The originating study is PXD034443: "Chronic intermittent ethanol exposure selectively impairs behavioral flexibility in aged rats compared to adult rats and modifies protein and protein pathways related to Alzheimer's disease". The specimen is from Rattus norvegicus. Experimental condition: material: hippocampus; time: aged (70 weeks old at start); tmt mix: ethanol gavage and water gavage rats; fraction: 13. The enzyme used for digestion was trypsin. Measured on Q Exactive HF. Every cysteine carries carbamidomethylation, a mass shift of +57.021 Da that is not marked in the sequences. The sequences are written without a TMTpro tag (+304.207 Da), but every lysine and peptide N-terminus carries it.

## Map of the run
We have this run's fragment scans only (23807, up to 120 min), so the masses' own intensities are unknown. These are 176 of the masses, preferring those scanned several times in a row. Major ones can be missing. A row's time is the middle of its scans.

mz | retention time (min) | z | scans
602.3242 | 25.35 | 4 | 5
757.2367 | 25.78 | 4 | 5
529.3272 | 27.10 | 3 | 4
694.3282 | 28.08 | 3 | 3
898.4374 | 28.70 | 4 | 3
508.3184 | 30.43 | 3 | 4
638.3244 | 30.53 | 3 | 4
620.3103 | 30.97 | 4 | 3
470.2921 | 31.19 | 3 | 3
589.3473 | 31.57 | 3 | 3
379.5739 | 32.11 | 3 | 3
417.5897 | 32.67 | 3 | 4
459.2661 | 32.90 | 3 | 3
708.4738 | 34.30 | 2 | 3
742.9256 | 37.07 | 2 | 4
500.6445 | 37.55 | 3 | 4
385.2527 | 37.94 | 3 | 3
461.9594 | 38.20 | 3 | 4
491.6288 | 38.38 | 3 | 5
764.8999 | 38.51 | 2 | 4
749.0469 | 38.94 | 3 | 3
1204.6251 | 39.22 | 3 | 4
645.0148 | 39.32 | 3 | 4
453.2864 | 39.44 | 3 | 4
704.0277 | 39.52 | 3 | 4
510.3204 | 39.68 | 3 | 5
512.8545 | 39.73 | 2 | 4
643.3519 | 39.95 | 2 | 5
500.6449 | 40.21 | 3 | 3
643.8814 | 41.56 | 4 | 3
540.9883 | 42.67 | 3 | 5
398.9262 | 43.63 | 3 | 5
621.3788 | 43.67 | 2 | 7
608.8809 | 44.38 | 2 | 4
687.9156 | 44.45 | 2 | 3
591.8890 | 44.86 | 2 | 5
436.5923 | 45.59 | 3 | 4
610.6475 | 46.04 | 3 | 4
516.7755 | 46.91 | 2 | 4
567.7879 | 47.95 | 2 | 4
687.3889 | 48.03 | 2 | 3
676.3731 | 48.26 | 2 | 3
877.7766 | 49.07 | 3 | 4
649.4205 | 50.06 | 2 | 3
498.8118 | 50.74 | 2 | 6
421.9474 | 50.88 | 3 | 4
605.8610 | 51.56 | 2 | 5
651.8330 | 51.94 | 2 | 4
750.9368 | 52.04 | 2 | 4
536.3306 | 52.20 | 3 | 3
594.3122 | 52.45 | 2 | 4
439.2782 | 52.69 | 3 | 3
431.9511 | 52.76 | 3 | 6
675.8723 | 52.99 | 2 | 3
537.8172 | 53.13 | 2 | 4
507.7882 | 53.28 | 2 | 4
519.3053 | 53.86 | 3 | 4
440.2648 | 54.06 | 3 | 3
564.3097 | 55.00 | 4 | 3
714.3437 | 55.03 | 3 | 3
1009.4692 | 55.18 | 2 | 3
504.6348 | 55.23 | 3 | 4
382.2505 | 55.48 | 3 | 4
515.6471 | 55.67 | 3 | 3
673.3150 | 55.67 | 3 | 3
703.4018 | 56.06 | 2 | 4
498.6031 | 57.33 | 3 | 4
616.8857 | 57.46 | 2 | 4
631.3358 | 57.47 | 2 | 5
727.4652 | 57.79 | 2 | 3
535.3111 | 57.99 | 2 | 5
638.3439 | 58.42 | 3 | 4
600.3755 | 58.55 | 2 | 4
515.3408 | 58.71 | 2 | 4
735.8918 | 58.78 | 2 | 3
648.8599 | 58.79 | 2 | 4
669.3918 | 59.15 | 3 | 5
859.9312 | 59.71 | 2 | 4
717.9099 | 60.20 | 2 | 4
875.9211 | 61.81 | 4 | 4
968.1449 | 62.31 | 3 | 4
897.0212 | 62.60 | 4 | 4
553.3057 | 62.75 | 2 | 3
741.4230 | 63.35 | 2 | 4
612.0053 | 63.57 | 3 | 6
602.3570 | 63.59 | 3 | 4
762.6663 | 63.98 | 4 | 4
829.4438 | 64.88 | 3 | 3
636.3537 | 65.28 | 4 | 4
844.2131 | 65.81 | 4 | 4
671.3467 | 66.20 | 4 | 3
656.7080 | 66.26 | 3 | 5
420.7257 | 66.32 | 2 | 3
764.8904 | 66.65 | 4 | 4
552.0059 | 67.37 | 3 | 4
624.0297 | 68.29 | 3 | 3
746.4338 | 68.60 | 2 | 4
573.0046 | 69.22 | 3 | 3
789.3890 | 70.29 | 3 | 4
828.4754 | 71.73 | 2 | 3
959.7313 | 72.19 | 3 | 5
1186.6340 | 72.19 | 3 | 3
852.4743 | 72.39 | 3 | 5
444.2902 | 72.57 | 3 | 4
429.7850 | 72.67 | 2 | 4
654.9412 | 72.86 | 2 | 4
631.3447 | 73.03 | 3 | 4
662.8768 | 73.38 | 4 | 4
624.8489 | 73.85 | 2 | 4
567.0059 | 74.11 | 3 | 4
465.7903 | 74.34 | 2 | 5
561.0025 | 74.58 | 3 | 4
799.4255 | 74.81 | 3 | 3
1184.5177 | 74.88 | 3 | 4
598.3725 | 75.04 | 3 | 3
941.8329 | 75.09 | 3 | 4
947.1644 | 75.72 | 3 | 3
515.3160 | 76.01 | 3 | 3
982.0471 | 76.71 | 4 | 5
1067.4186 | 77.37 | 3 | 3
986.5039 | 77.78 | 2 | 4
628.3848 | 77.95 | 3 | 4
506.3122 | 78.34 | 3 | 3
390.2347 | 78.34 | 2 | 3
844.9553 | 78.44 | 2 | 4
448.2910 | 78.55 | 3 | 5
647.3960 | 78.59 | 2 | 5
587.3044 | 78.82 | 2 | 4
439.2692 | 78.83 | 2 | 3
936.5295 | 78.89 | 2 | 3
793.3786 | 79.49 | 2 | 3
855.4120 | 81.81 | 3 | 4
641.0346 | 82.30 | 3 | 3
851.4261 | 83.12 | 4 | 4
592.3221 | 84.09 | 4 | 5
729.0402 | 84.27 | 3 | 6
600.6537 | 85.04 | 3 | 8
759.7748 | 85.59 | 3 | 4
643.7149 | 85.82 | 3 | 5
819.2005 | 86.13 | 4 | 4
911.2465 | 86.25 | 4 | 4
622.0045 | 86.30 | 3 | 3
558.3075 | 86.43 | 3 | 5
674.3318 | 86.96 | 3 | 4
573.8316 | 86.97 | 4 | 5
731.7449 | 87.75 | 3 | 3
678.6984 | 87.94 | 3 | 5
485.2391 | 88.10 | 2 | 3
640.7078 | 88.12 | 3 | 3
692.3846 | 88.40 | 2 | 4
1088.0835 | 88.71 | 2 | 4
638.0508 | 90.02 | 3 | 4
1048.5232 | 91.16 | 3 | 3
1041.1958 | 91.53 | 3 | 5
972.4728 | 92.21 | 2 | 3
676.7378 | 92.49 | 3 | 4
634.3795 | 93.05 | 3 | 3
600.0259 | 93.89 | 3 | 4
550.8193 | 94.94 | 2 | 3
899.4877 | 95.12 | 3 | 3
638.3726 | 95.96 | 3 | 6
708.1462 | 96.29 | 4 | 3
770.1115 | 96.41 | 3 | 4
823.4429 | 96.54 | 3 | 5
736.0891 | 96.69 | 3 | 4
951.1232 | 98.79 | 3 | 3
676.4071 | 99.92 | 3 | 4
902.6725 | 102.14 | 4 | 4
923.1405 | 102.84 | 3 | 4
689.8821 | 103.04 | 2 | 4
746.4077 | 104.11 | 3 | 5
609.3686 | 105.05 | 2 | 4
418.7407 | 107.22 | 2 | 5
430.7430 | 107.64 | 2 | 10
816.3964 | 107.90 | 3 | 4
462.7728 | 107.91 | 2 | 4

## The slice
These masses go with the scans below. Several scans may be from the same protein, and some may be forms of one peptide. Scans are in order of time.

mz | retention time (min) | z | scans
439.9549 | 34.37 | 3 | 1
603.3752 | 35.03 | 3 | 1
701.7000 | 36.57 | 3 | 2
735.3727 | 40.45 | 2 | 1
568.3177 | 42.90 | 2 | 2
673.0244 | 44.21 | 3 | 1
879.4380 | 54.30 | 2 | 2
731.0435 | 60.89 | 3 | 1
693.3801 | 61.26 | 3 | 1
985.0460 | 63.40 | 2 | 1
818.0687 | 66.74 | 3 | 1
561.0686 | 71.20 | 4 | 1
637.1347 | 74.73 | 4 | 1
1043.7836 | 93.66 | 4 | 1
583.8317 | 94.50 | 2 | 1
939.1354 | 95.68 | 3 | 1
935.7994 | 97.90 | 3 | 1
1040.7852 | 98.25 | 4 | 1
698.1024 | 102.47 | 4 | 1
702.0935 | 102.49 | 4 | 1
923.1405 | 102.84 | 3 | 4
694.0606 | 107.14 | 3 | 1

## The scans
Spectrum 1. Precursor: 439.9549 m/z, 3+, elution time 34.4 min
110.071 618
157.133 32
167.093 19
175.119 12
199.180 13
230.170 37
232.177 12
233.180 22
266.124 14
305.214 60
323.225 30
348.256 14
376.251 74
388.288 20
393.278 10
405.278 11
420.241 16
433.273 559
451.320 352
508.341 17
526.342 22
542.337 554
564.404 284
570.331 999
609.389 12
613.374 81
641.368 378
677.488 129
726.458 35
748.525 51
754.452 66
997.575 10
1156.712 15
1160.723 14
Fragment annotation:
mz,ion
110.07,immonium H
266.12,internal GHA
305.21,whole tag
348.26,a1
376.25,b1
405.28,a2
433.27,b2
451.32,y1
542.34,a3
564.40,y2
570.33,b3
613.37,a4
641.37,b4
677.49,y3
726.46,a5
748.53,y4
754.45,b5
Likeliest peptide: AGHALIK (99%)
From: Unconventional myosin-Ib (Myo1b, Q05096)

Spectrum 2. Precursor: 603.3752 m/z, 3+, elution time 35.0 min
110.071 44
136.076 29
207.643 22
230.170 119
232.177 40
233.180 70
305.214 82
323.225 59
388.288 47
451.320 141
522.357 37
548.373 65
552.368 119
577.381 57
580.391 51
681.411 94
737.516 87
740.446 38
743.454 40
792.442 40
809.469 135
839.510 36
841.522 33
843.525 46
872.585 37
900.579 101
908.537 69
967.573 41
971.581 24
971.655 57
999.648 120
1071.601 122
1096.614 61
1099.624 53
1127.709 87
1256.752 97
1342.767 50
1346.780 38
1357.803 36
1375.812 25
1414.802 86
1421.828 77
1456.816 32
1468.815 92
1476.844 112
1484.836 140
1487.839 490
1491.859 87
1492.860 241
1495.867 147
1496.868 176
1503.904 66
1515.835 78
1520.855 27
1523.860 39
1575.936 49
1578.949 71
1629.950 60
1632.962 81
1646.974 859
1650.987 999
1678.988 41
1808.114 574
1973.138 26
Fragment annotation:
mz,ion
136.08,immonium Y
305.21,whole tag
451.32,y1
552.37,y2
681.41,y3
737.52,b1
792.44,y4-NH3
809.47,y4
872.59,a2
900.58,b2
908.54,y5
971.66,a3
999.65,b3
1071.60,y6
1127.71,b4
1256.75,b5
1357.80,b6
1808.11,prec
Likeliest peptide: KYVQETK (99%)
From: MIA SH3 domain ER export factor 3 (Mia3, A0ABK0LMS4)

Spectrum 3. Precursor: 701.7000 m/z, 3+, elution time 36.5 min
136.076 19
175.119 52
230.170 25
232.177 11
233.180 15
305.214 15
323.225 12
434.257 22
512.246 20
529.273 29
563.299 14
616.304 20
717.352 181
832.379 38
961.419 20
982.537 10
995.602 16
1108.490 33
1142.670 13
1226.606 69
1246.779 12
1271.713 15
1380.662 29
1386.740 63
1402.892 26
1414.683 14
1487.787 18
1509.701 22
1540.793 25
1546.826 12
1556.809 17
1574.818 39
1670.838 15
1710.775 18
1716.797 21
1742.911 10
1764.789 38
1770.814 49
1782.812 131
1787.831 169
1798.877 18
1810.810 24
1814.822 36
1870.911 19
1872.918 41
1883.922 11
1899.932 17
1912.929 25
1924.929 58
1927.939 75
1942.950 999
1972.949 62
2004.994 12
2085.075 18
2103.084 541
Fragment annotation:
mz,ion
175.12,y1
305.21,whole tag
434.26,b1
512.25,y5-NH3
529.27,y5
563.30,b2
616.30,y6
717.35,y7
832.38,y8
961.42,y9
995.60,b3
1108.49,y10
1142.67,b4
1271.71,b5
1386.74,b6
1487.79,b7
1540.79,y11
1546.83,a8
1556.81,b8-H2O
1574.82,b8
1742.91,b10
2103.08,prec
Likeliest peptide: EEKFEDTSPAGER (99%)
From: Heat shock protein 75 kDa, mitochondrial (Trap1, Q5XHZ0)

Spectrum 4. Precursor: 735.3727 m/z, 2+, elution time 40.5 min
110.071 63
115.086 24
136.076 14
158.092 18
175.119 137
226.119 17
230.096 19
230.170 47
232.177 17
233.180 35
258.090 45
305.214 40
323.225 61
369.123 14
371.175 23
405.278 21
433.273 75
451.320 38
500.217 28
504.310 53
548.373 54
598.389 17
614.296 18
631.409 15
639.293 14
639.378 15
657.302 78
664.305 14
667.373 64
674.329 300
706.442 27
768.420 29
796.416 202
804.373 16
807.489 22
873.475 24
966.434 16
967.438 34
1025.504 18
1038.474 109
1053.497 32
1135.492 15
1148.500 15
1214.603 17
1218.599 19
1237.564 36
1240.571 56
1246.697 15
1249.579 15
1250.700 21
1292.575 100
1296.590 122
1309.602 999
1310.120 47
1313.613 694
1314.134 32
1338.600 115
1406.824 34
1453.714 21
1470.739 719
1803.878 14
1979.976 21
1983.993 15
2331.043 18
Fragment annotation:
mz,ion
136.08,immonium Y
158.09,y1-NH3
175.12,y1
305.21,whole tag
371.18,internal PCL
405.28,a1
433.27,b1
500.22,internal EPCL
504.31,b2
639.38,a3
657.30,y5-NH3
667.37,b3
674.33,y5
768.42,a4
796.42,b4
966.43,y7
1025.50,a6
1053.50,b6
Likeliest peptide: QAYEPCLER (99%)
From: Unconventional myosin-Ib (Myo1b, Q05096)

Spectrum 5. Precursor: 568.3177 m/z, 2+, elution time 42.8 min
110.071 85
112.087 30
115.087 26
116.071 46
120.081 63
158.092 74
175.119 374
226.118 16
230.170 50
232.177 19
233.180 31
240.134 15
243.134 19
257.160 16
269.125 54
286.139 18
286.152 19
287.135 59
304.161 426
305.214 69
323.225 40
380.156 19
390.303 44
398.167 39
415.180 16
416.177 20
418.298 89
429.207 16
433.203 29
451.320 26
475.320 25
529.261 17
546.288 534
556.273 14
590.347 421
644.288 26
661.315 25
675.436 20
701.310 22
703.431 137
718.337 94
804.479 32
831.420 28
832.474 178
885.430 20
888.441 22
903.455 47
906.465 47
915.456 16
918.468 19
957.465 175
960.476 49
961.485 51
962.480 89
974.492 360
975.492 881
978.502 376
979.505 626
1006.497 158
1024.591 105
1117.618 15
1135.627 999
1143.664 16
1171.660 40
Fragment annotation:
mz,ion
112.09,immonium R-NH3
158.09,y1-NH3
175.12,y1
286.14,internal GDI
286.15,y2-H2O
287.14,y2-NH3
304.16,y2
305.21,whole tag
390.30,a1
415.18,internal GDIE
416.18,y3-NH3
418.30,b1
433.20,y3
475.32,b2
529.26,y4-NH3
546.29,y4
590.35,b3
644.29,y5-NH3
661.32,y5
675.44,a4
701.31,y6-NH3
703.43,b4
718.34,y6
804.48,a5
832.47,b5
1135.63,prec
Likeliest peptide: IGDIEER (99%)
From: Rabphilin-3A (Rph3a, P47709)

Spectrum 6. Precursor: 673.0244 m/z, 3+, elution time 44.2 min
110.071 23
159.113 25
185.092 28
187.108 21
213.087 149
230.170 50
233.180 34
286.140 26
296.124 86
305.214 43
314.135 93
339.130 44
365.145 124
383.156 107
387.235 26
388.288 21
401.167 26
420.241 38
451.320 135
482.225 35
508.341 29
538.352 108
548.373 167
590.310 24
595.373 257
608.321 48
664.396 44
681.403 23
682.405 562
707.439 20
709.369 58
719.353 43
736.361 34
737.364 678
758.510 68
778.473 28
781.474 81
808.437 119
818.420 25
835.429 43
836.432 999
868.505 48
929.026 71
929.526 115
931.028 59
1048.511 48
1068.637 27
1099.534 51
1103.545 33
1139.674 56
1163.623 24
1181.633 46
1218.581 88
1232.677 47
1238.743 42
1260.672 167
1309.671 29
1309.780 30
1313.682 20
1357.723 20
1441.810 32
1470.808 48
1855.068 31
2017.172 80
Fragment annotation:
mz,ion
159.11,internal SV-CO
185.09,internal PD-CO
187.11,internal SV
213.09,internal PD
296.12,internal PDT-H2O
305.21,whole tag
314.14,internal PDT
401.17,internal PDTS
420.24,b1
451.32,y1
538.35,y2
590.31,b3-H2O
595.37,y3
608.32,b3
664.40,y4-H2O
682.41,y4
709.37,a4
719.35,b4-H2O
737.36,b4
781.47,y5
808.44,a5
818.42,b5-H2O
836.43,b5
868.51,y6
1048.51,b7
1163.62,y9-H2O
1181.63,y9
1218.58,b9-H2O
Likeliest peptide: DSTEVPDTSVSGSK (99%)
From: MIA SH3 domain ER export factor 3 (Mia3, A0ABK0LMS4)
Apparently also in the isolation window: KAMEAVAAQGK/3 at m/z 672.74, with y2 508.34, y4 707.44, y5 778.47, b4 1068.64, b5 1139.67, b6 1238.74, b7 1309.78

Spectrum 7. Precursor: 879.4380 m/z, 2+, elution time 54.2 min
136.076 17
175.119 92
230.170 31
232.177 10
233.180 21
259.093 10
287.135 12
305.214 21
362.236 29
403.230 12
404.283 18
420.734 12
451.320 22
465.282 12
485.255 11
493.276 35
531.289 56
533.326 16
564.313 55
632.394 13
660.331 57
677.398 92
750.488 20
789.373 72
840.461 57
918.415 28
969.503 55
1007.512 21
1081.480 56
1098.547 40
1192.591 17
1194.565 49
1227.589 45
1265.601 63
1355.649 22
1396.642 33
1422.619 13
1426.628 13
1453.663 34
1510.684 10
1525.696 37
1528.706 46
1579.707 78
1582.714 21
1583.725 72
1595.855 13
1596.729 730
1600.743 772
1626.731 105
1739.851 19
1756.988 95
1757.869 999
Fragment annotation:
mz,ion
136.08,immonium Y
175.12,y1
287.14,y2-NH3
305.21,whole tag
362.24,b1
403.23,y3
465.28,a2
493.28,b2
531.29,y4
564.31,b3
660.33,y5
677.40,b4
789.37,y6
840.46,b5
918.42,y7
969.50,b6
1081.48,y8
1098.55,b7
1194.57,y9
1227.59,b8
1265.60,y10
1355.65,b9
1396.64,y11
1757.87,prec
Likeliest peptide: GMALYEEEQVER (99%)
From: Rabphilin-3A (Rph3a, P47709)

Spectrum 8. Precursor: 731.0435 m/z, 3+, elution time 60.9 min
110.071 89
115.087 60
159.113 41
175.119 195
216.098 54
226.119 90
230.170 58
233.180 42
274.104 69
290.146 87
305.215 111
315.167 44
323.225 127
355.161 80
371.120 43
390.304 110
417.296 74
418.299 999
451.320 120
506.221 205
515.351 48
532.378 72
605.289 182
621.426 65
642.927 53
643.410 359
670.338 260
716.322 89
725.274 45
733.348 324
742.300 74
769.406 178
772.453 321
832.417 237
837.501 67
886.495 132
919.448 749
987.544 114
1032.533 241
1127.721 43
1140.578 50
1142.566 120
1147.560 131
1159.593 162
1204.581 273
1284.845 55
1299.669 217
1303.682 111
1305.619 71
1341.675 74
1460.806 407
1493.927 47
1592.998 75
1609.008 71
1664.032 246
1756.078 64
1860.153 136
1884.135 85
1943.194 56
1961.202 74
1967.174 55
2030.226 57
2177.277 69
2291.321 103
Fragment annotation:
mz,ion
175.12,y1
216.10,internal NT
226.12,internal PQ
274.10,internal TGD
290.15,y2
305.22,whole tag
315.17,internal SVQ
355.16,internal PQE
390.30,a1
418.30,b1
506.22,y4
515.35,b2
605.29,y5
643.41,b3
716.32,y6-NH3
733.35,y6
772.45,b4
832.42,y7
886.50,b5
919.45,y8
987.54,b6
1032.53,y9
1142.57,b8-NH3
1147.56,y10
1159.59,b8
1204.58,y11
1305.62,y12
Likeliest peptide: LPQENTGDISVQVSEDR (99%)
From: MIA SH3 domain ER export factor 3 (Mia3, A0ABK0LMS4)

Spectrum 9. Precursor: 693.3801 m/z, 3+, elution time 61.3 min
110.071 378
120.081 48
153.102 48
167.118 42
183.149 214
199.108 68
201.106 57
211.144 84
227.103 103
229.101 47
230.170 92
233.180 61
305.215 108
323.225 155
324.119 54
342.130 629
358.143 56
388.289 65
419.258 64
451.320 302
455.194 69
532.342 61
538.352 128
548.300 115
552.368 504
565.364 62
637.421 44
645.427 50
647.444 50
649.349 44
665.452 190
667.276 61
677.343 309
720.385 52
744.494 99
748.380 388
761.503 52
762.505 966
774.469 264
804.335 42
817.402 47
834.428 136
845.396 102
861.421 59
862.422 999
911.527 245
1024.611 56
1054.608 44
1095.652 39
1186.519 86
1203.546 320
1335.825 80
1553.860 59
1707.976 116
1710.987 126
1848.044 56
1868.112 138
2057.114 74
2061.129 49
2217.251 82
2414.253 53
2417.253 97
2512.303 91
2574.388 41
Fragment annotation:
mz,ion
183.15,internal IP-CO
199.11,internal PE-CO
211.14,internal IP
227.10,internal PE
305.22,whole tag
324.12,internal PED-H2O
342.13,internal PED
419.26,b1
451.32,y1
548.30,b2
552.37,y2
647.44,y3-H2O
649.35,a3
665.45,y3
677.34,b3
720.39,a4
744.49,y4-H2O
748.38,b4
762.51,y4
834.43,a5
845.40,b5-NH3
862.42,b5
1186.52,b8-NH3
1203.55,b8
Likeliest peptide: NEEANPEDIPLTK (99%)
From: Protocadherin 7 (Pcdh7, A0A8I6AB03)

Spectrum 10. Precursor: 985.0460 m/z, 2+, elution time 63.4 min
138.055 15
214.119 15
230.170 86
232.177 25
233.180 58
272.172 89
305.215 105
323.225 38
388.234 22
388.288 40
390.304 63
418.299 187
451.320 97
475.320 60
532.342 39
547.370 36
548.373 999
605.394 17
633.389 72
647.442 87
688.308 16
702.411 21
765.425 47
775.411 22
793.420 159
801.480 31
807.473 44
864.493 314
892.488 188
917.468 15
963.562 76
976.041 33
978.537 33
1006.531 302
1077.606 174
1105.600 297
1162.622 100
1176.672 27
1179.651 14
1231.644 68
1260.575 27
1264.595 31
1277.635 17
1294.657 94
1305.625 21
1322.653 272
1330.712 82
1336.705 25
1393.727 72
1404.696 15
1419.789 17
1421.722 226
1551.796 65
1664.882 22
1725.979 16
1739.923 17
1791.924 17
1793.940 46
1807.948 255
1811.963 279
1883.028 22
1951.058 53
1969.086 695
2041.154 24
Fragment annotation:
mz,ion
214.12,internal VN
305.22,whole tag
390.30,a1
418.30,b1
451.32,y1
475.32,b2
532.34,b3
548.37,y2
605.39,a4
633.39,b4
647.44,y3
765.43,a5
775.41,b5-H2O
793.42,b5
807.47,y4
864.49,y5
892.49,b6
963.56,y6
976.04,prec-H2O^2
978.54,a7
1006.53,b7
1077.61,y7
1105.60,b8
1162.62,b9
1176.67,y8
1294.66,a10
1305.63,b10-NH3
1322.65,b10
1336.71,y9
1393.73,a11
1404.70,b11-NH3
1421.72,b11
1551.80,y12
1969.09,prec
Likeliest peptide: LGGTCVNVGCVPK (99%)
From: Glutathione reductase (Gsr, A0A8I6A0A3)

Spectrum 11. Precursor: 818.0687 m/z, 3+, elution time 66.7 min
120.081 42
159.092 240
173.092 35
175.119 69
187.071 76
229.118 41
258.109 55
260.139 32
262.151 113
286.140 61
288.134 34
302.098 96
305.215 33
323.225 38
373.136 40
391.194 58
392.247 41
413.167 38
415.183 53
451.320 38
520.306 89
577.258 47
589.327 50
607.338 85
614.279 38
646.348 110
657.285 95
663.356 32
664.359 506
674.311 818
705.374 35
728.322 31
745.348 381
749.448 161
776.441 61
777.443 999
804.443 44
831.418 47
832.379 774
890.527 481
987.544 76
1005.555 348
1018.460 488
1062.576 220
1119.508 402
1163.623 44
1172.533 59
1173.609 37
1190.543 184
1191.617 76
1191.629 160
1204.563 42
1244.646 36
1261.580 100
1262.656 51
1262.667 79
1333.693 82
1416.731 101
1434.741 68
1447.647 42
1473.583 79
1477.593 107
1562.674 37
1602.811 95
Fragment annotation:
mz,ion
159.09,immonium W
173.09,internal AT
175.12,y1
187.07,internal GE
229.12,internal LD
258.11,internal GEA
260.14,internal TW-CO
262.15,y2
286.14,internal LDG
288.13,internal TW
302.10,internal DGE
305.22,whole tag
373.14,internal DGEA
391.19,y3
392.25,b1
413.17,internal PGEE
415.18,internal LDGE
520.31,b2
577.26,y5
589.33,b3-H2O
607.34,b3
646.35,b4-H2O
657.29,y6-NH3
664.36,b4
674.31,y6
728.32,y7-NH3
745.35,y7
749.45,a5
777.44,b5
832.38,y8
890.53,b6
987.54,b7-H2O
1005.56,b7
1018.46,y9
1062.58,b8
1119.51,y10
1163.62,a9
1172.53,y11-H2O
1173.61,b9-H2O
1190.54,y11
1191.62,b9
1244.65,b10-H2O
1261.58,y12
1262.66,b10
1333.69,b11
1416.73,b12-H2O
1434.74,b12
1447.65,y14
1562.67,y15
1602.81,b13-H2O
Likeliest peptide: SQSGILDGEAATWSAPGEESR (99%)
From: Tuberin (Tsc2, P49816)

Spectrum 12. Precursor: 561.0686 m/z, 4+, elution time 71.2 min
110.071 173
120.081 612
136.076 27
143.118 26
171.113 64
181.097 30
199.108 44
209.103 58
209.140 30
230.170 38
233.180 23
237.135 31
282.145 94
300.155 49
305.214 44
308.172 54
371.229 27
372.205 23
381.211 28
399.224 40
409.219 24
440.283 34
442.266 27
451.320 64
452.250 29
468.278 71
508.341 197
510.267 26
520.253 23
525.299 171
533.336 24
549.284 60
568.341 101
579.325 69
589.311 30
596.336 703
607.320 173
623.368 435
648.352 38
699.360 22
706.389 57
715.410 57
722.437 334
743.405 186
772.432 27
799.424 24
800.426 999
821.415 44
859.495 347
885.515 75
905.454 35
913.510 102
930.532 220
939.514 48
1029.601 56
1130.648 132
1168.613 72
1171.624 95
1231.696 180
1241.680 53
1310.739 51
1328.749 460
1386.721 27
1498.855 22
Fragment annotation:
mz,ion
110.07,immonium H
120.08,immonium F
136.08,immonium Y
143.12,internal GL-CO
171.11,internal GL
181.10,internal PT-H2O
199.11,internal PT
209.10,internal AH
209.14,internal HV-CO
237.14,internal HV
282.15,internal PTT-H2O
300.16,internal PTT
305.21,whole tag
308.17,internal VAH
399.22,internal PTTV
409.22,internal TVAH
440.28,a1
451.32,y1
468.28,b1
508.34,y2
525.30,b2
568.34,a3
596.34,b3
607.32,internal PTTVAH
623.37,y3
715.41,a4
722.44,y4
743.41,b4
772.43,a5
800.43,b5
859.50,y5
885.52,a6
913.51,b6
930.53,y6
1029.60,y7
1130.65,y8
1231.70,y9
1310.74,y10-H2O
1328.75,y10
1498.86,y12
Likeliest peptide: YGAFGLPTTVAHVDGK (99%)
From: Glutathione S-transferase kappa 1 (Gstk1, P24473)

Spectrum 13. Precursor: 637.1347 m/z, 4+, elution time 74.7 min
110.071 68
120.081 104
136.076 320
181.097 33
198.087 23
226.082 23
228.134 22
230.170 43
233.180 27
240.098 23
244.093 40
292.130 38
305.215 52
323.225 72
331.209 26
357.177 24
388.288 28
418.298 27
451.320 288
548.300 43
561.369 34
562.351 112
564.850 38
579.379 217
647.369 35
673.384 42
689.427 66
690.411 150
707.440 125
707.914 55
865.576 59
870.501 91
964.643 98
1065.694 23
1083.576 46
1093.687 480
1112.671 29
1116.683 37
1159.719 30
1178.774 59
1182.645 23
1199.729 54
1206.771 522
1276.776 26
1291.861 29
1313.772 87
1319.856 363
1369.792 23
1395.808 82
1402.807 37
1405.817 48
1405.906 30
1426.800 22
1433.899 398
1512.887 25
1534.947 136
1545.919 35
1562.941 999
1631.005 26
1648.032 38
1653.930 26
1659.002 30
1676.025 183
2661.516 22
Fragment annotation:
mz,ion
136.08,immonium Y
226.08,internal NE-H2O
228.13,internal LN
244.09,internal NE
292.13,internal YQ
305.22,whole tag
357.18,internal LNE
451.32,y1
548.30,y6-NH3^2
561.37,y2-H2O
562.35,y2-NH3
579.38,y2
689.43,y3-H2O
690.41,y3-NH3
707.44,y3
865.58,b2
870.50,y4
964.64,b3
1065.69,a4
1093.69,b4
1178.77,a5
1206.77,b5
1291.86,a6
1319.86,b6
1405.91,a7
1433.90,b7
1534.95,a8
1545.92,b8-NH3
1562.94,b8
1648.03,a9
1659.00,b9-NH3
1676.03,b9
Likeliest peptide: QKVEILNELYQQK (99%)
From: MIA SH3 domain ER export factor 3 (Mia3, A0ABK0LMS4)

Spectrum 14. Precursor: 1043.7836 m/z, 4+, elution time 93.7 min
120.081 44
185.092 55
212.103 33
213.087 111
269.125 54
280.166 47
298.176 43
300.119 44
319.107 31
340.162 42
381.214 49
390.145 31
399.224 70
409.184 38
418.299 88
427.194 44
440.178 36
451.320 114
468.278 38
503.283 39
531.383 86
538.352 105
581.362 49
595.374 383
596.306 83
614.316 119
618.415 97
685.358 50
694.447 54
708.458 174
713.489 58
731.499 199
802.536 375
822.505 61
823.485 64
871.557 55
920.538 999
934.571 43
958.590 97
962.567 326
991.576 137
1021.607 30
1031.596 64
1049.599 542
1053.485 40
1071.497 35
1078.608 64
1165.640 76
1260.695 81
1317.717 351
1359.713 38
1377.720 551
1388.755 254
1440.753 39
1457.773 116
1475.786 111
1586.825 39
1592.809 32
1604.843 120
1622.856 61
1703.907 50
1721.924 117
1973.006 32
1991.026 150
Fragment annotation:
mz,ion
120.08,immonium F
185.09,internal SP
212.10,internal PN
213.09,internal PD
269.13,internal PNG
280.17,internal PSL-H2O
298.18,internal PSL
300.12,internal PDS
319.11,internal ACS
340.16,internal PNGA
390.15,internal CSAA
399.22,internal PSLT
418.30,b1
427.19,internal PNGAS
451.32,y1
531.38,b2
538.35,y2
595.37,y3
614.32,internal PSLTSQ
618.42,b3
708.46,y4
713.49,b4-H2O
731.50,b4
802.54,b5
823.49,y5
920.54,y6
934.57,a6
962.57,b6
991.58,y7
1021.61,a7
1031.60,b7-H2O
1049.60,b7
1078.61,y8
1165.64,y9
1260.70,b9
1317.72,b10
1359.71,y11-H2O
1377.72,y11
1388.76,b11
1457.77,b12-H2O
1475.79,b12
1592.81,y13
1604.84,b13-H2O
1622.86,b13
1703.91,b14-H2O
1721.92,b14
1973.01,y17-H2O
1991.03,y17
Likeliest peptide: ILSLACSPNGASFVCSAAAPSLTSQPDSSAPDIGSK (99%)
From: WD repeat-containing protein 91 (Wdr91, B2RYI0)

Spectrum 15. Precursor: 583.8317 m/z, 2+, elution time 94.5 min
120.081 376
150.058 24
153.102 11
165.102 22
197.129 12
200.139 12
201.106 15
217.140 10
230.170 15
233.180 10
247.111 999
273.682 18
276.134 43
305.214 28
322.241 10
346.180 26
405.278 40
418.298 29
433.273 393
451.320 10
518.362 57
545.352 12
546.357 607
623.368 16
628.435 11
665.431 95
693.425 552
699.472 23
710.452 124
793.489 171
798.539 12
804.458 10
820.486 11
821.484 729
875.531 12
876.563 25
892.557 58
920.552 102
Fragment annotation:
mz,ion
120.08,immonium F
150.06,y1
197.13,internal VP
247.11,y2
276.13,internal FQ
305.21,whole tag
346.18,y3
405.28,a1
433.27,b1
518.36,a2
546.36,b2
665.43,a3
693.43,b3
793.49,a4
804.46,b4-NH3
821.48,b4
892.56,a5
920.55,b5
Likeliest peptide: QLFQVPM (98%)
From: Glutathione S-transferase kappa 1 (Gstk1, P24473)

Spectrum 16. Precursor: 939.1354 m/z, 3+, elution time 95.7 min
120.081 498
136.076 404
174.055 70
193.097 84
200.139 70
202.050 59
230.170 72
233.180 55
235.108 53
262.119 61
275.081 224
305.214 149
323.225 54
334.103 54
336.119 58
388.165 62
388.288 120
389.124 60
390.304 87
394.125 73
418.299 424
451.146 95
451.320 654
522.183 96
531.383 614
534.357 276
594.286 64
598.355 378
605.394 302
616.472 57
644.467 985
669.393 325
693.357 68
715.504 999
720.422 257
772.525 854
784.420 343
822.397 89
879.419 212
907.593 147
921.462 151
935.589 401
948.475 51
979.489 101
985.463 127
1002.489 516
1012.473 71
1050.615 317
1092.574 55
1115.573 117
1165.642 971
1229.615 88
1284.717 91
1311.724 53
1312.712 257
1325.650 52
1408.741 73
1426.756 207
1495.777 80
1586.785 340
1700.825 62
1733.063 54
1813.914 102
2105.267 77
Fragment annotation:
mz,ion
120.08,immonium F
136.08,immonium Y
262.12,internal FN
275.08,internal NC
305.21,whole tag
334.10,internal W[Dioxidation]D
336.12,internal GYD
388.17,internal CNI
389.12,internal NCN
390.30,a1
394.13,internal YDD
418.30,b1
451.15,internal GYDD
451.32,y1
531.38,b2
534.36,y2-CH4SO
598.36,y2
605.39,y3-CH4SO
616.47,a3
644.47,b3
669.39,y3
715.50,b4
720.42,y4-CH4SO
772.53,b5
784.42,y4
907.59,a6
935.59,b6
985.46,y5-NH3
1002.49,y5
1050.62,b7
1115.57,y6
1165.64,b8
1229.62,y7
1284.72,a9
1312.71,b9
1325.65,y8-CH4SO
1408.74,b10-H2O
1426.76,b10
1586.79,b11
1700.83,b12
1813.91,b13
Likeliest peptide: LLLAGYDDFNCNIW[Dioxidation]DAM[Oxidation]K (90%)
From: Guanine nucleotide-binding protein G(I)/G(S)/G(T) subunit beta-2 (Gnb2, P54313)

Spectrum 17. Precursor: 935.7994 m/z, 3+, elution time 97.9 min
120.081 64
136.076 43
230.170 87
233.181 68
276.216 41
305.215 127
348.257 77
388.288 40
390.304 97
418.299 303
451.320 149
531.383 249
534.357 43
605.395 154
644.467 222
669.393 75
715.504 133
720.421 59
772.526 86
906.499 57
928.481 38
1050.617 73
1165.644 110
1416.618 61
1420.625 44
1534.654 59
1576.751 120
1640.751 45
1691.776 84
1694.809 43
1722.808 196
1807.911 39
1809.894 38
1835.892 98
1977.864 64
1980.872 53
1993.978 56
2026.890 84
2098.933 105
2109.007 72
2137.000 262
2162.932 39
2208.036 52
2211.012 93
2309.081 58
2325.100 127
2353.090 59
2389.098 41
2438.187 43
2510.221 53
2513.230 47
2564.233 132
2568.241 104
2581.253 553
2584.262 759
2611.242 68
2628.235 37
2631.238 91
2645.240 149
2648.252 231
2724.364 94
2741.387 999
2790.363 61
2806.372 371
Fragment annotation: none made
Likeliest peptide: unidentified

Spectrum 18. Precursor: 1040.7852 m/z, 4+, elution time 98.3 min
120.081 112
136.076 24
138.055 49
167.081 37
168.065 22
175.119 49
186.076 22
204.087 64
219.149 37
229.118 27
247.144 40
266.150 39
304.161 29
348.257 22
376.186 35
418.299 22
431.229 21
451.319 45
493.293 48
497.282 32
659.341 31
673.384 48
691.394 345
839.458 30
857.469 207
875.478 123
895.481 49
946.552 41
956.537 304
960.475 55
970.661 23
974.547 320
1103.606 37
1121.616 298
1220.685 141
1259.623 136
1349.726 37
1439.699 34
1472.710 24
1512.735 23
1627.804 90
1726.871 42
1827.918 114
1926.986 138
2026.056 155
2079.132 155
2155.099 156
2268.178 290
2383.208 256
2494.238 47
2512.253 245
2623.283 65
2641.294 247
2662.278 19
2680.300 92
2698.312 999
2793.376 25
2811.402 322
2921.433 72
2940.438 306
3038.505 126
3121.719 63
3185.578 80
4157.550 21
Fragment annotation:
mz,ion
120.08,immonium F
175.12,y1
219.15,internal VF-CO
229.12,internal VE
247.14,internal VF
304.16,y2
376.19,internal FVE
431.23,internal PSVF
493.29,b2
659.34,internal PSVFVE
673.38,b4-H2O
691.39,b4
857.47,b6-H2O
875.48,b6
946.55,a7
956.54,b7-H2O
960.48,y9
974.55,b7
1103.61,b8-H2O
1121.62,b8
1220.69,b9
1259.62,y12
1349.73,b10
1627.80,y15
1726.87,y16
1827.92,y17
1926.99,y18
2026.06,y19
2155.10,y20
2268.18,y21
2383.21,y22
2494.24,y23-H2O
2512.25,y23
2623.28,y24-H2O
2641.29,y24
2680.30,y25-H2O
2698.31,y25
2793.38,y26-H2O
2811.40,y26
2940.44,y27
Likeliest peptide: TSPTPSVFVELGEEDLEVVTVRPDAVEGAAQLSEER (99%)
From: Bcl2-like 13 (Bcl2l13, A0A8I6ABQ2)

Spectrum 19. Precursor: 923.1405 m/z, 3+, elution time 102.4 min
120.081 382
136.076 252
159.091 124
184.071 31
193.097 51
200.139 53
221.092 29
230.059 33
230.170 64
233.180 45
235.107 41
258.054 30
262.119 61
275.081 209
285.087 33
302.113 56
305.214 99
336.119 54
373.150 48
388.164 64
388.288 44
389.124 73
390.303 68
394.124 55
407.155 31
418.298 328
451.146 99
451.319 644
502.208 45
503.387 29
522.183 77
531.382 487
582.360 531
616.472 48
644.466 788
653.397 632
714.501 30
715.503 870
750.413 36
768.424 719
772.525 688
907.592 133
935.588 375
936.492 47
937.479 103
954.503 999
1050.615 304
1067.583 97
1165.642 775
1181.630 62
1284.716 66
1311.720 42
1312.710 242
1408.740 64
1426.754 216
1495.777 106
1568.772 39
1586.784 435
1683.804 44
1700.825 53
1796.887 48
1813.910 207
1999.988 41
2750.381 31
Compared with scan 16, this peptide measures about 47.98 Da lighter. Recurring here: that scan's b7, b8, b9, b10, b11, b12, b13 and y1. Shifted by that mass: scan 16's y5 to 954.50, y6 to 1067.58, y7 to 1181.63.
Fragment annotation:
mz,ion
120.08,immonium F
136.08,immonium Y
159.09,immonium W
193.10,internal GY-CO
221.09,internal GY
262.12,internal FN
275.08,internal NC
302.11,internal WD
305.21,whole tag
336.12,internal GYD
373.15,internal WDA
388.16,internal CNI
389.12,internal NCN
390.30,a1
394.12,internal YDD
407.16,internal AGYD
418.30,b1
451.15,internal GYDD
451.32,y1
502.21,internal NCNI
503.39,a2
531.38,b2
582.36,y2
616.47,a3
644.47,b3
653.40,y3
715.50,b4
750.41,y4-H2O
768.42,y4
772.53,b5
907.59,a6
935.59,b6
936.49,y5-H2O
937.48,y5-NH3
954.50,y5
1050.62,b7
1067.58,y6
1165.64,b8
1181.63,y7
1284.72,a9
1312.71,b9
1408.74,b10-H2O
1426.75,b10
1568.77,b11-H2O
1586.78,b11
1683.80,b12-NH3
1700.83,b12
1796.89,b13-NH3
1813.91,b13
1999.99,b14
Likeliest peptide: LLLAGYDDFNCNIWDAMK (99%)
From: Guanine nucleotide-binding protein G(I)/G(S)/G(T) subunit beta-2 (Gnb2, P54313)

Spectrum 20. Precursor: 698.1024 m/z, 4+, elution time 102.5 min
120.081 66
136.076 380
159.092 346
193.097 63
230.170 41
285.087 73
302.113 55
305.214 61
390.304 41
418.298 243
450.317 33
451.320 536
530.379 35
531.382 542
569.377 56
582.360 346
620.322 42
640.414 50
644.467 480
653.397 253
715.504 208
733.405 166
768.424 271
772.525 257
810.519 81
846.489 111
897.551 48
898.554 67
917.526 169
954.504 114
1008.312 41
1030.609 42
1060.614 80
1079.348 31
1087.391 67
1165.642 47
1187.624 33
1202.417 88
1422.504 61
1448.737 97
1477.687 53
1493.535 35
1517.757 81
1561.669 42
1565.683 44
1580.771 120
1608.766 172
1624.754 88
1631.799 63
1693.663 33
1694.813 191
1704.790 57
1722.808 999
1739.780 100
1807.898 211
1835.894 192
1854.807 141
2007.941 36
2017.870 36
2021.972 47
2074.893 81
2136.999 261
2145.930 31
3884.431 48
Fragment annotation: none made
Likeliest peptide: unassigned

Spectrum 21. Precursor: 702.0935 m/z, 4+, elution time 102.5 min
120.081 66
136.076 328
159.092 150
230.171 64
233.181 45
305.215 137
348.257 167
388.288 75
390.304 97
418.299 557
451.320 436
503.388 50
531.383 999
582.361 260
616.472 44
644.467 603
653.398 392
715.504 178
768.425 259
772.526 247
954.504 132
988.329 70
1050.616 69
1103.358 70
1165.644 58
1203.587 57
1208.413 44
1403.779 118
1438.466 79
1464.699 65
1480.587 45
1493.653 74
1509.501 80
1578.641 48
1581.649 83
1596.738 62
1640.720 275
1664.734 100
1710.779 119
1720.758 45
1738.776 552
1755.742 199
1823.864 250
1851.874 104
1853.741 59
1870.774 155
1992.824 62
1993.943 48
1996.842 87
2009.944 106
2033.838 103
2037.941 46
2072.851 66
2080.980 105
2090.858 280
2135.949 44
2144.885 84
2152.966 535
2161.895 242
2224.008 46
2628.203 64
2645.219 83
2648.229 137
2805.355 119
Fragment annotation: none made
Likeliest peptide: no peptide assigned

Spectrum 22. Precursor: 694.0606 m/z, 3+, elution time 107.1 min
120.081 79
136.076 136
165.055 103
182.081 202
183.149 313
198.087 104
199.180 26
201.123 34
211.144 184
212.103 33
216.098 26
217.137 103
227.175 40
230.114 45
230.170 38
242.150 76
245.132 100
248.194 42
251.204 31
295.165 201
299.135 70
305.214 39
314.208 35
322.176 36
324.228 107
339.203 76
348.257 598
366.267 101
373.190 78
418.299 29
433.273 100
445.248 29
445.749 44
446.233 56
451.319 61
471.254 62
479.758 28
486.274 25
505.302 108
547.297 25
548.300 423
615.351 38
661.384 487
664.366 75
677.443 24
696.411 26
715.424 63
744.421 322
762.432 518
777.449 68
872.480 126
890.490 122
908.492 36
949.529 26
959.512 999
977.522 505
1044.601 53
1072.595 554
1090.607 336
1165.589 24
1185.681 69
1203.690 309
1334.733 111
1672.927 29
Fragment annotation:
mz,ion
136.08,immonium Y
182.08,y1
183.15,internal PI-CO
198.09,internal QS-H2O
199.18,internal LI-CO
201.12,internal SL
211.14,internal PI
212.10,internal TQ-H2O
216.10,internal QS
217.14,internal IM-CO
227.18,internal LI
230.11,internal TQ
242.15,internal IQ
245.13,internal IM
295.17,y2
305.21,whole tag
314.21,internal SLI
324.23,internal PIL
339.20,internal IQP
373.19,internal MIQ
433.27,b1
445.25,internal SLIM
486.27,internal IMIQ
505.30,y4
548.30,b2
661.38,b3
744.42,b4-H2O
762.43,b4
872.48,b5-H2O
890.49,b5
949.53,a6
959.51,b6-H2O
977.52,b6
1072.60,b7-H2O
1090.61,b7
1185.68,b8-H2O
1203.69,b8
1334.73,b9
1672.93,b12
Likeliest peptide: QDLTQSLIMIQPILY (99%)
From: Protein transport protein SEC23 (Sec23a, F7F6X6)

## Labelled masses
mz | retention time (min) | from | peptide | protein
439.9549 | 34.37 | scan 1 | AGHALIK | Myo1b
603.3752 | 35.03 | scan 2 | KYVQETK | Mia3
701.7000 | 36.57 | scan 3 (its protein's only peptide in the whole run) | EEKFEDTSPAGER | Trap1 (rests on one peptide)
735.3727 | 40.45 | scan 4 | QAYEPCLER | Myo1b
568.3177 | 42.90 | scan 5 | IGDIEER | Rph3a
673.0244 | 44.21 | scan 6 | DSTEVPDTSVSGSK | Mia3
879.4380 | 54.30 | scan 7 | GMALYEEEQVER | Rph3a
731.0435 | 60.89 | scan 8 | LPQENTGDISVQVSEDR | Mia3
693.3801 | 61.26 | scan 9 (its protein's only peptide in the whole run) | NEEANPEDIPLTK | Pcdh7 (rests on one peptide)
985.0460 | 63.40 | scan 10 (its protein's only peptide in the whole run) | LGGTCVNVGCVPK | Gsr (rests on one peptide)
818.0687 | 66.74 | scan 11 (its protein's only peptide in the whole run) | SQSGILDGEAATWSAPGEESR | Tsc2 (rests on one peptide)
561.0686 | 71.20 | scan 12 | YGAFGLPTTVAHVDGK | Gstk1
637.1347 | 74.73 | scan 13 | QKVEILNELYQQK | Mia3
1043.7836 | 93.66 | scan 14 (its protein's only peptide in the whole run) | ILSLACSPNGASFVCSAAAPSLTSQPDSSAPDIGSK | Wdr91 (rests on one peptide)
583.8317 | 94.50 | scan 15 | QLFQVPM | Gstk1
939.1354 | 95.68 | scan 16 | LLLAGYDDFNCNIW[Dioxidation]DAM[Oxidation]K | Gnb2
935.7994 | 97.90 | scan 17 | unknown | -
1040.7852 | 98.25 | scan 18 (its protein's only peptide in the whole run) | TSPTPSVFVELGEEDLEVVTVRPDAVEGAAQLSEER | Bcl2l13 (rests on one peptide)
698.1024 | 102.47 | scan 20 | unknown | -
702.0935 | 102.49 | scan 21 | unknown | -
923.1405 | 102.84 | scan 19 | LLLAGYDDFNCNIWDAMK | Gnb2
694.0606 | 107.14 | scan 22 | QDLTQSLIMIQPILY | Sec23a

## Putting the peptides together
- Scans 1 and 4: 2 peptides of Unconventional myosin-Ib (Myo1b, Q05096). These scans cover residues 545-551 and 636-644 of its 1136 residues.
- Scans 2, 6, 8 and 13: 4 peptides of MIA SH3 domain ER export factor 3 (Mia3, A0ABK0LMS4). These scans cover residues 580-593, 1053-1069, 1312-1318 and 1584-1596 of its 1968 residues.
- Scans 5 and 7: 2 peptides of Rabphilin-3A (Rph3a, P47709). These scans cover residues 523-541 of its 684 residues.
- Scans 12 and 15: 2 peptides of Glutathione S-transferase kappa 1 (Gstk1, P24473). These scans cover residues 75-81 and 178-193 of its 226 residues.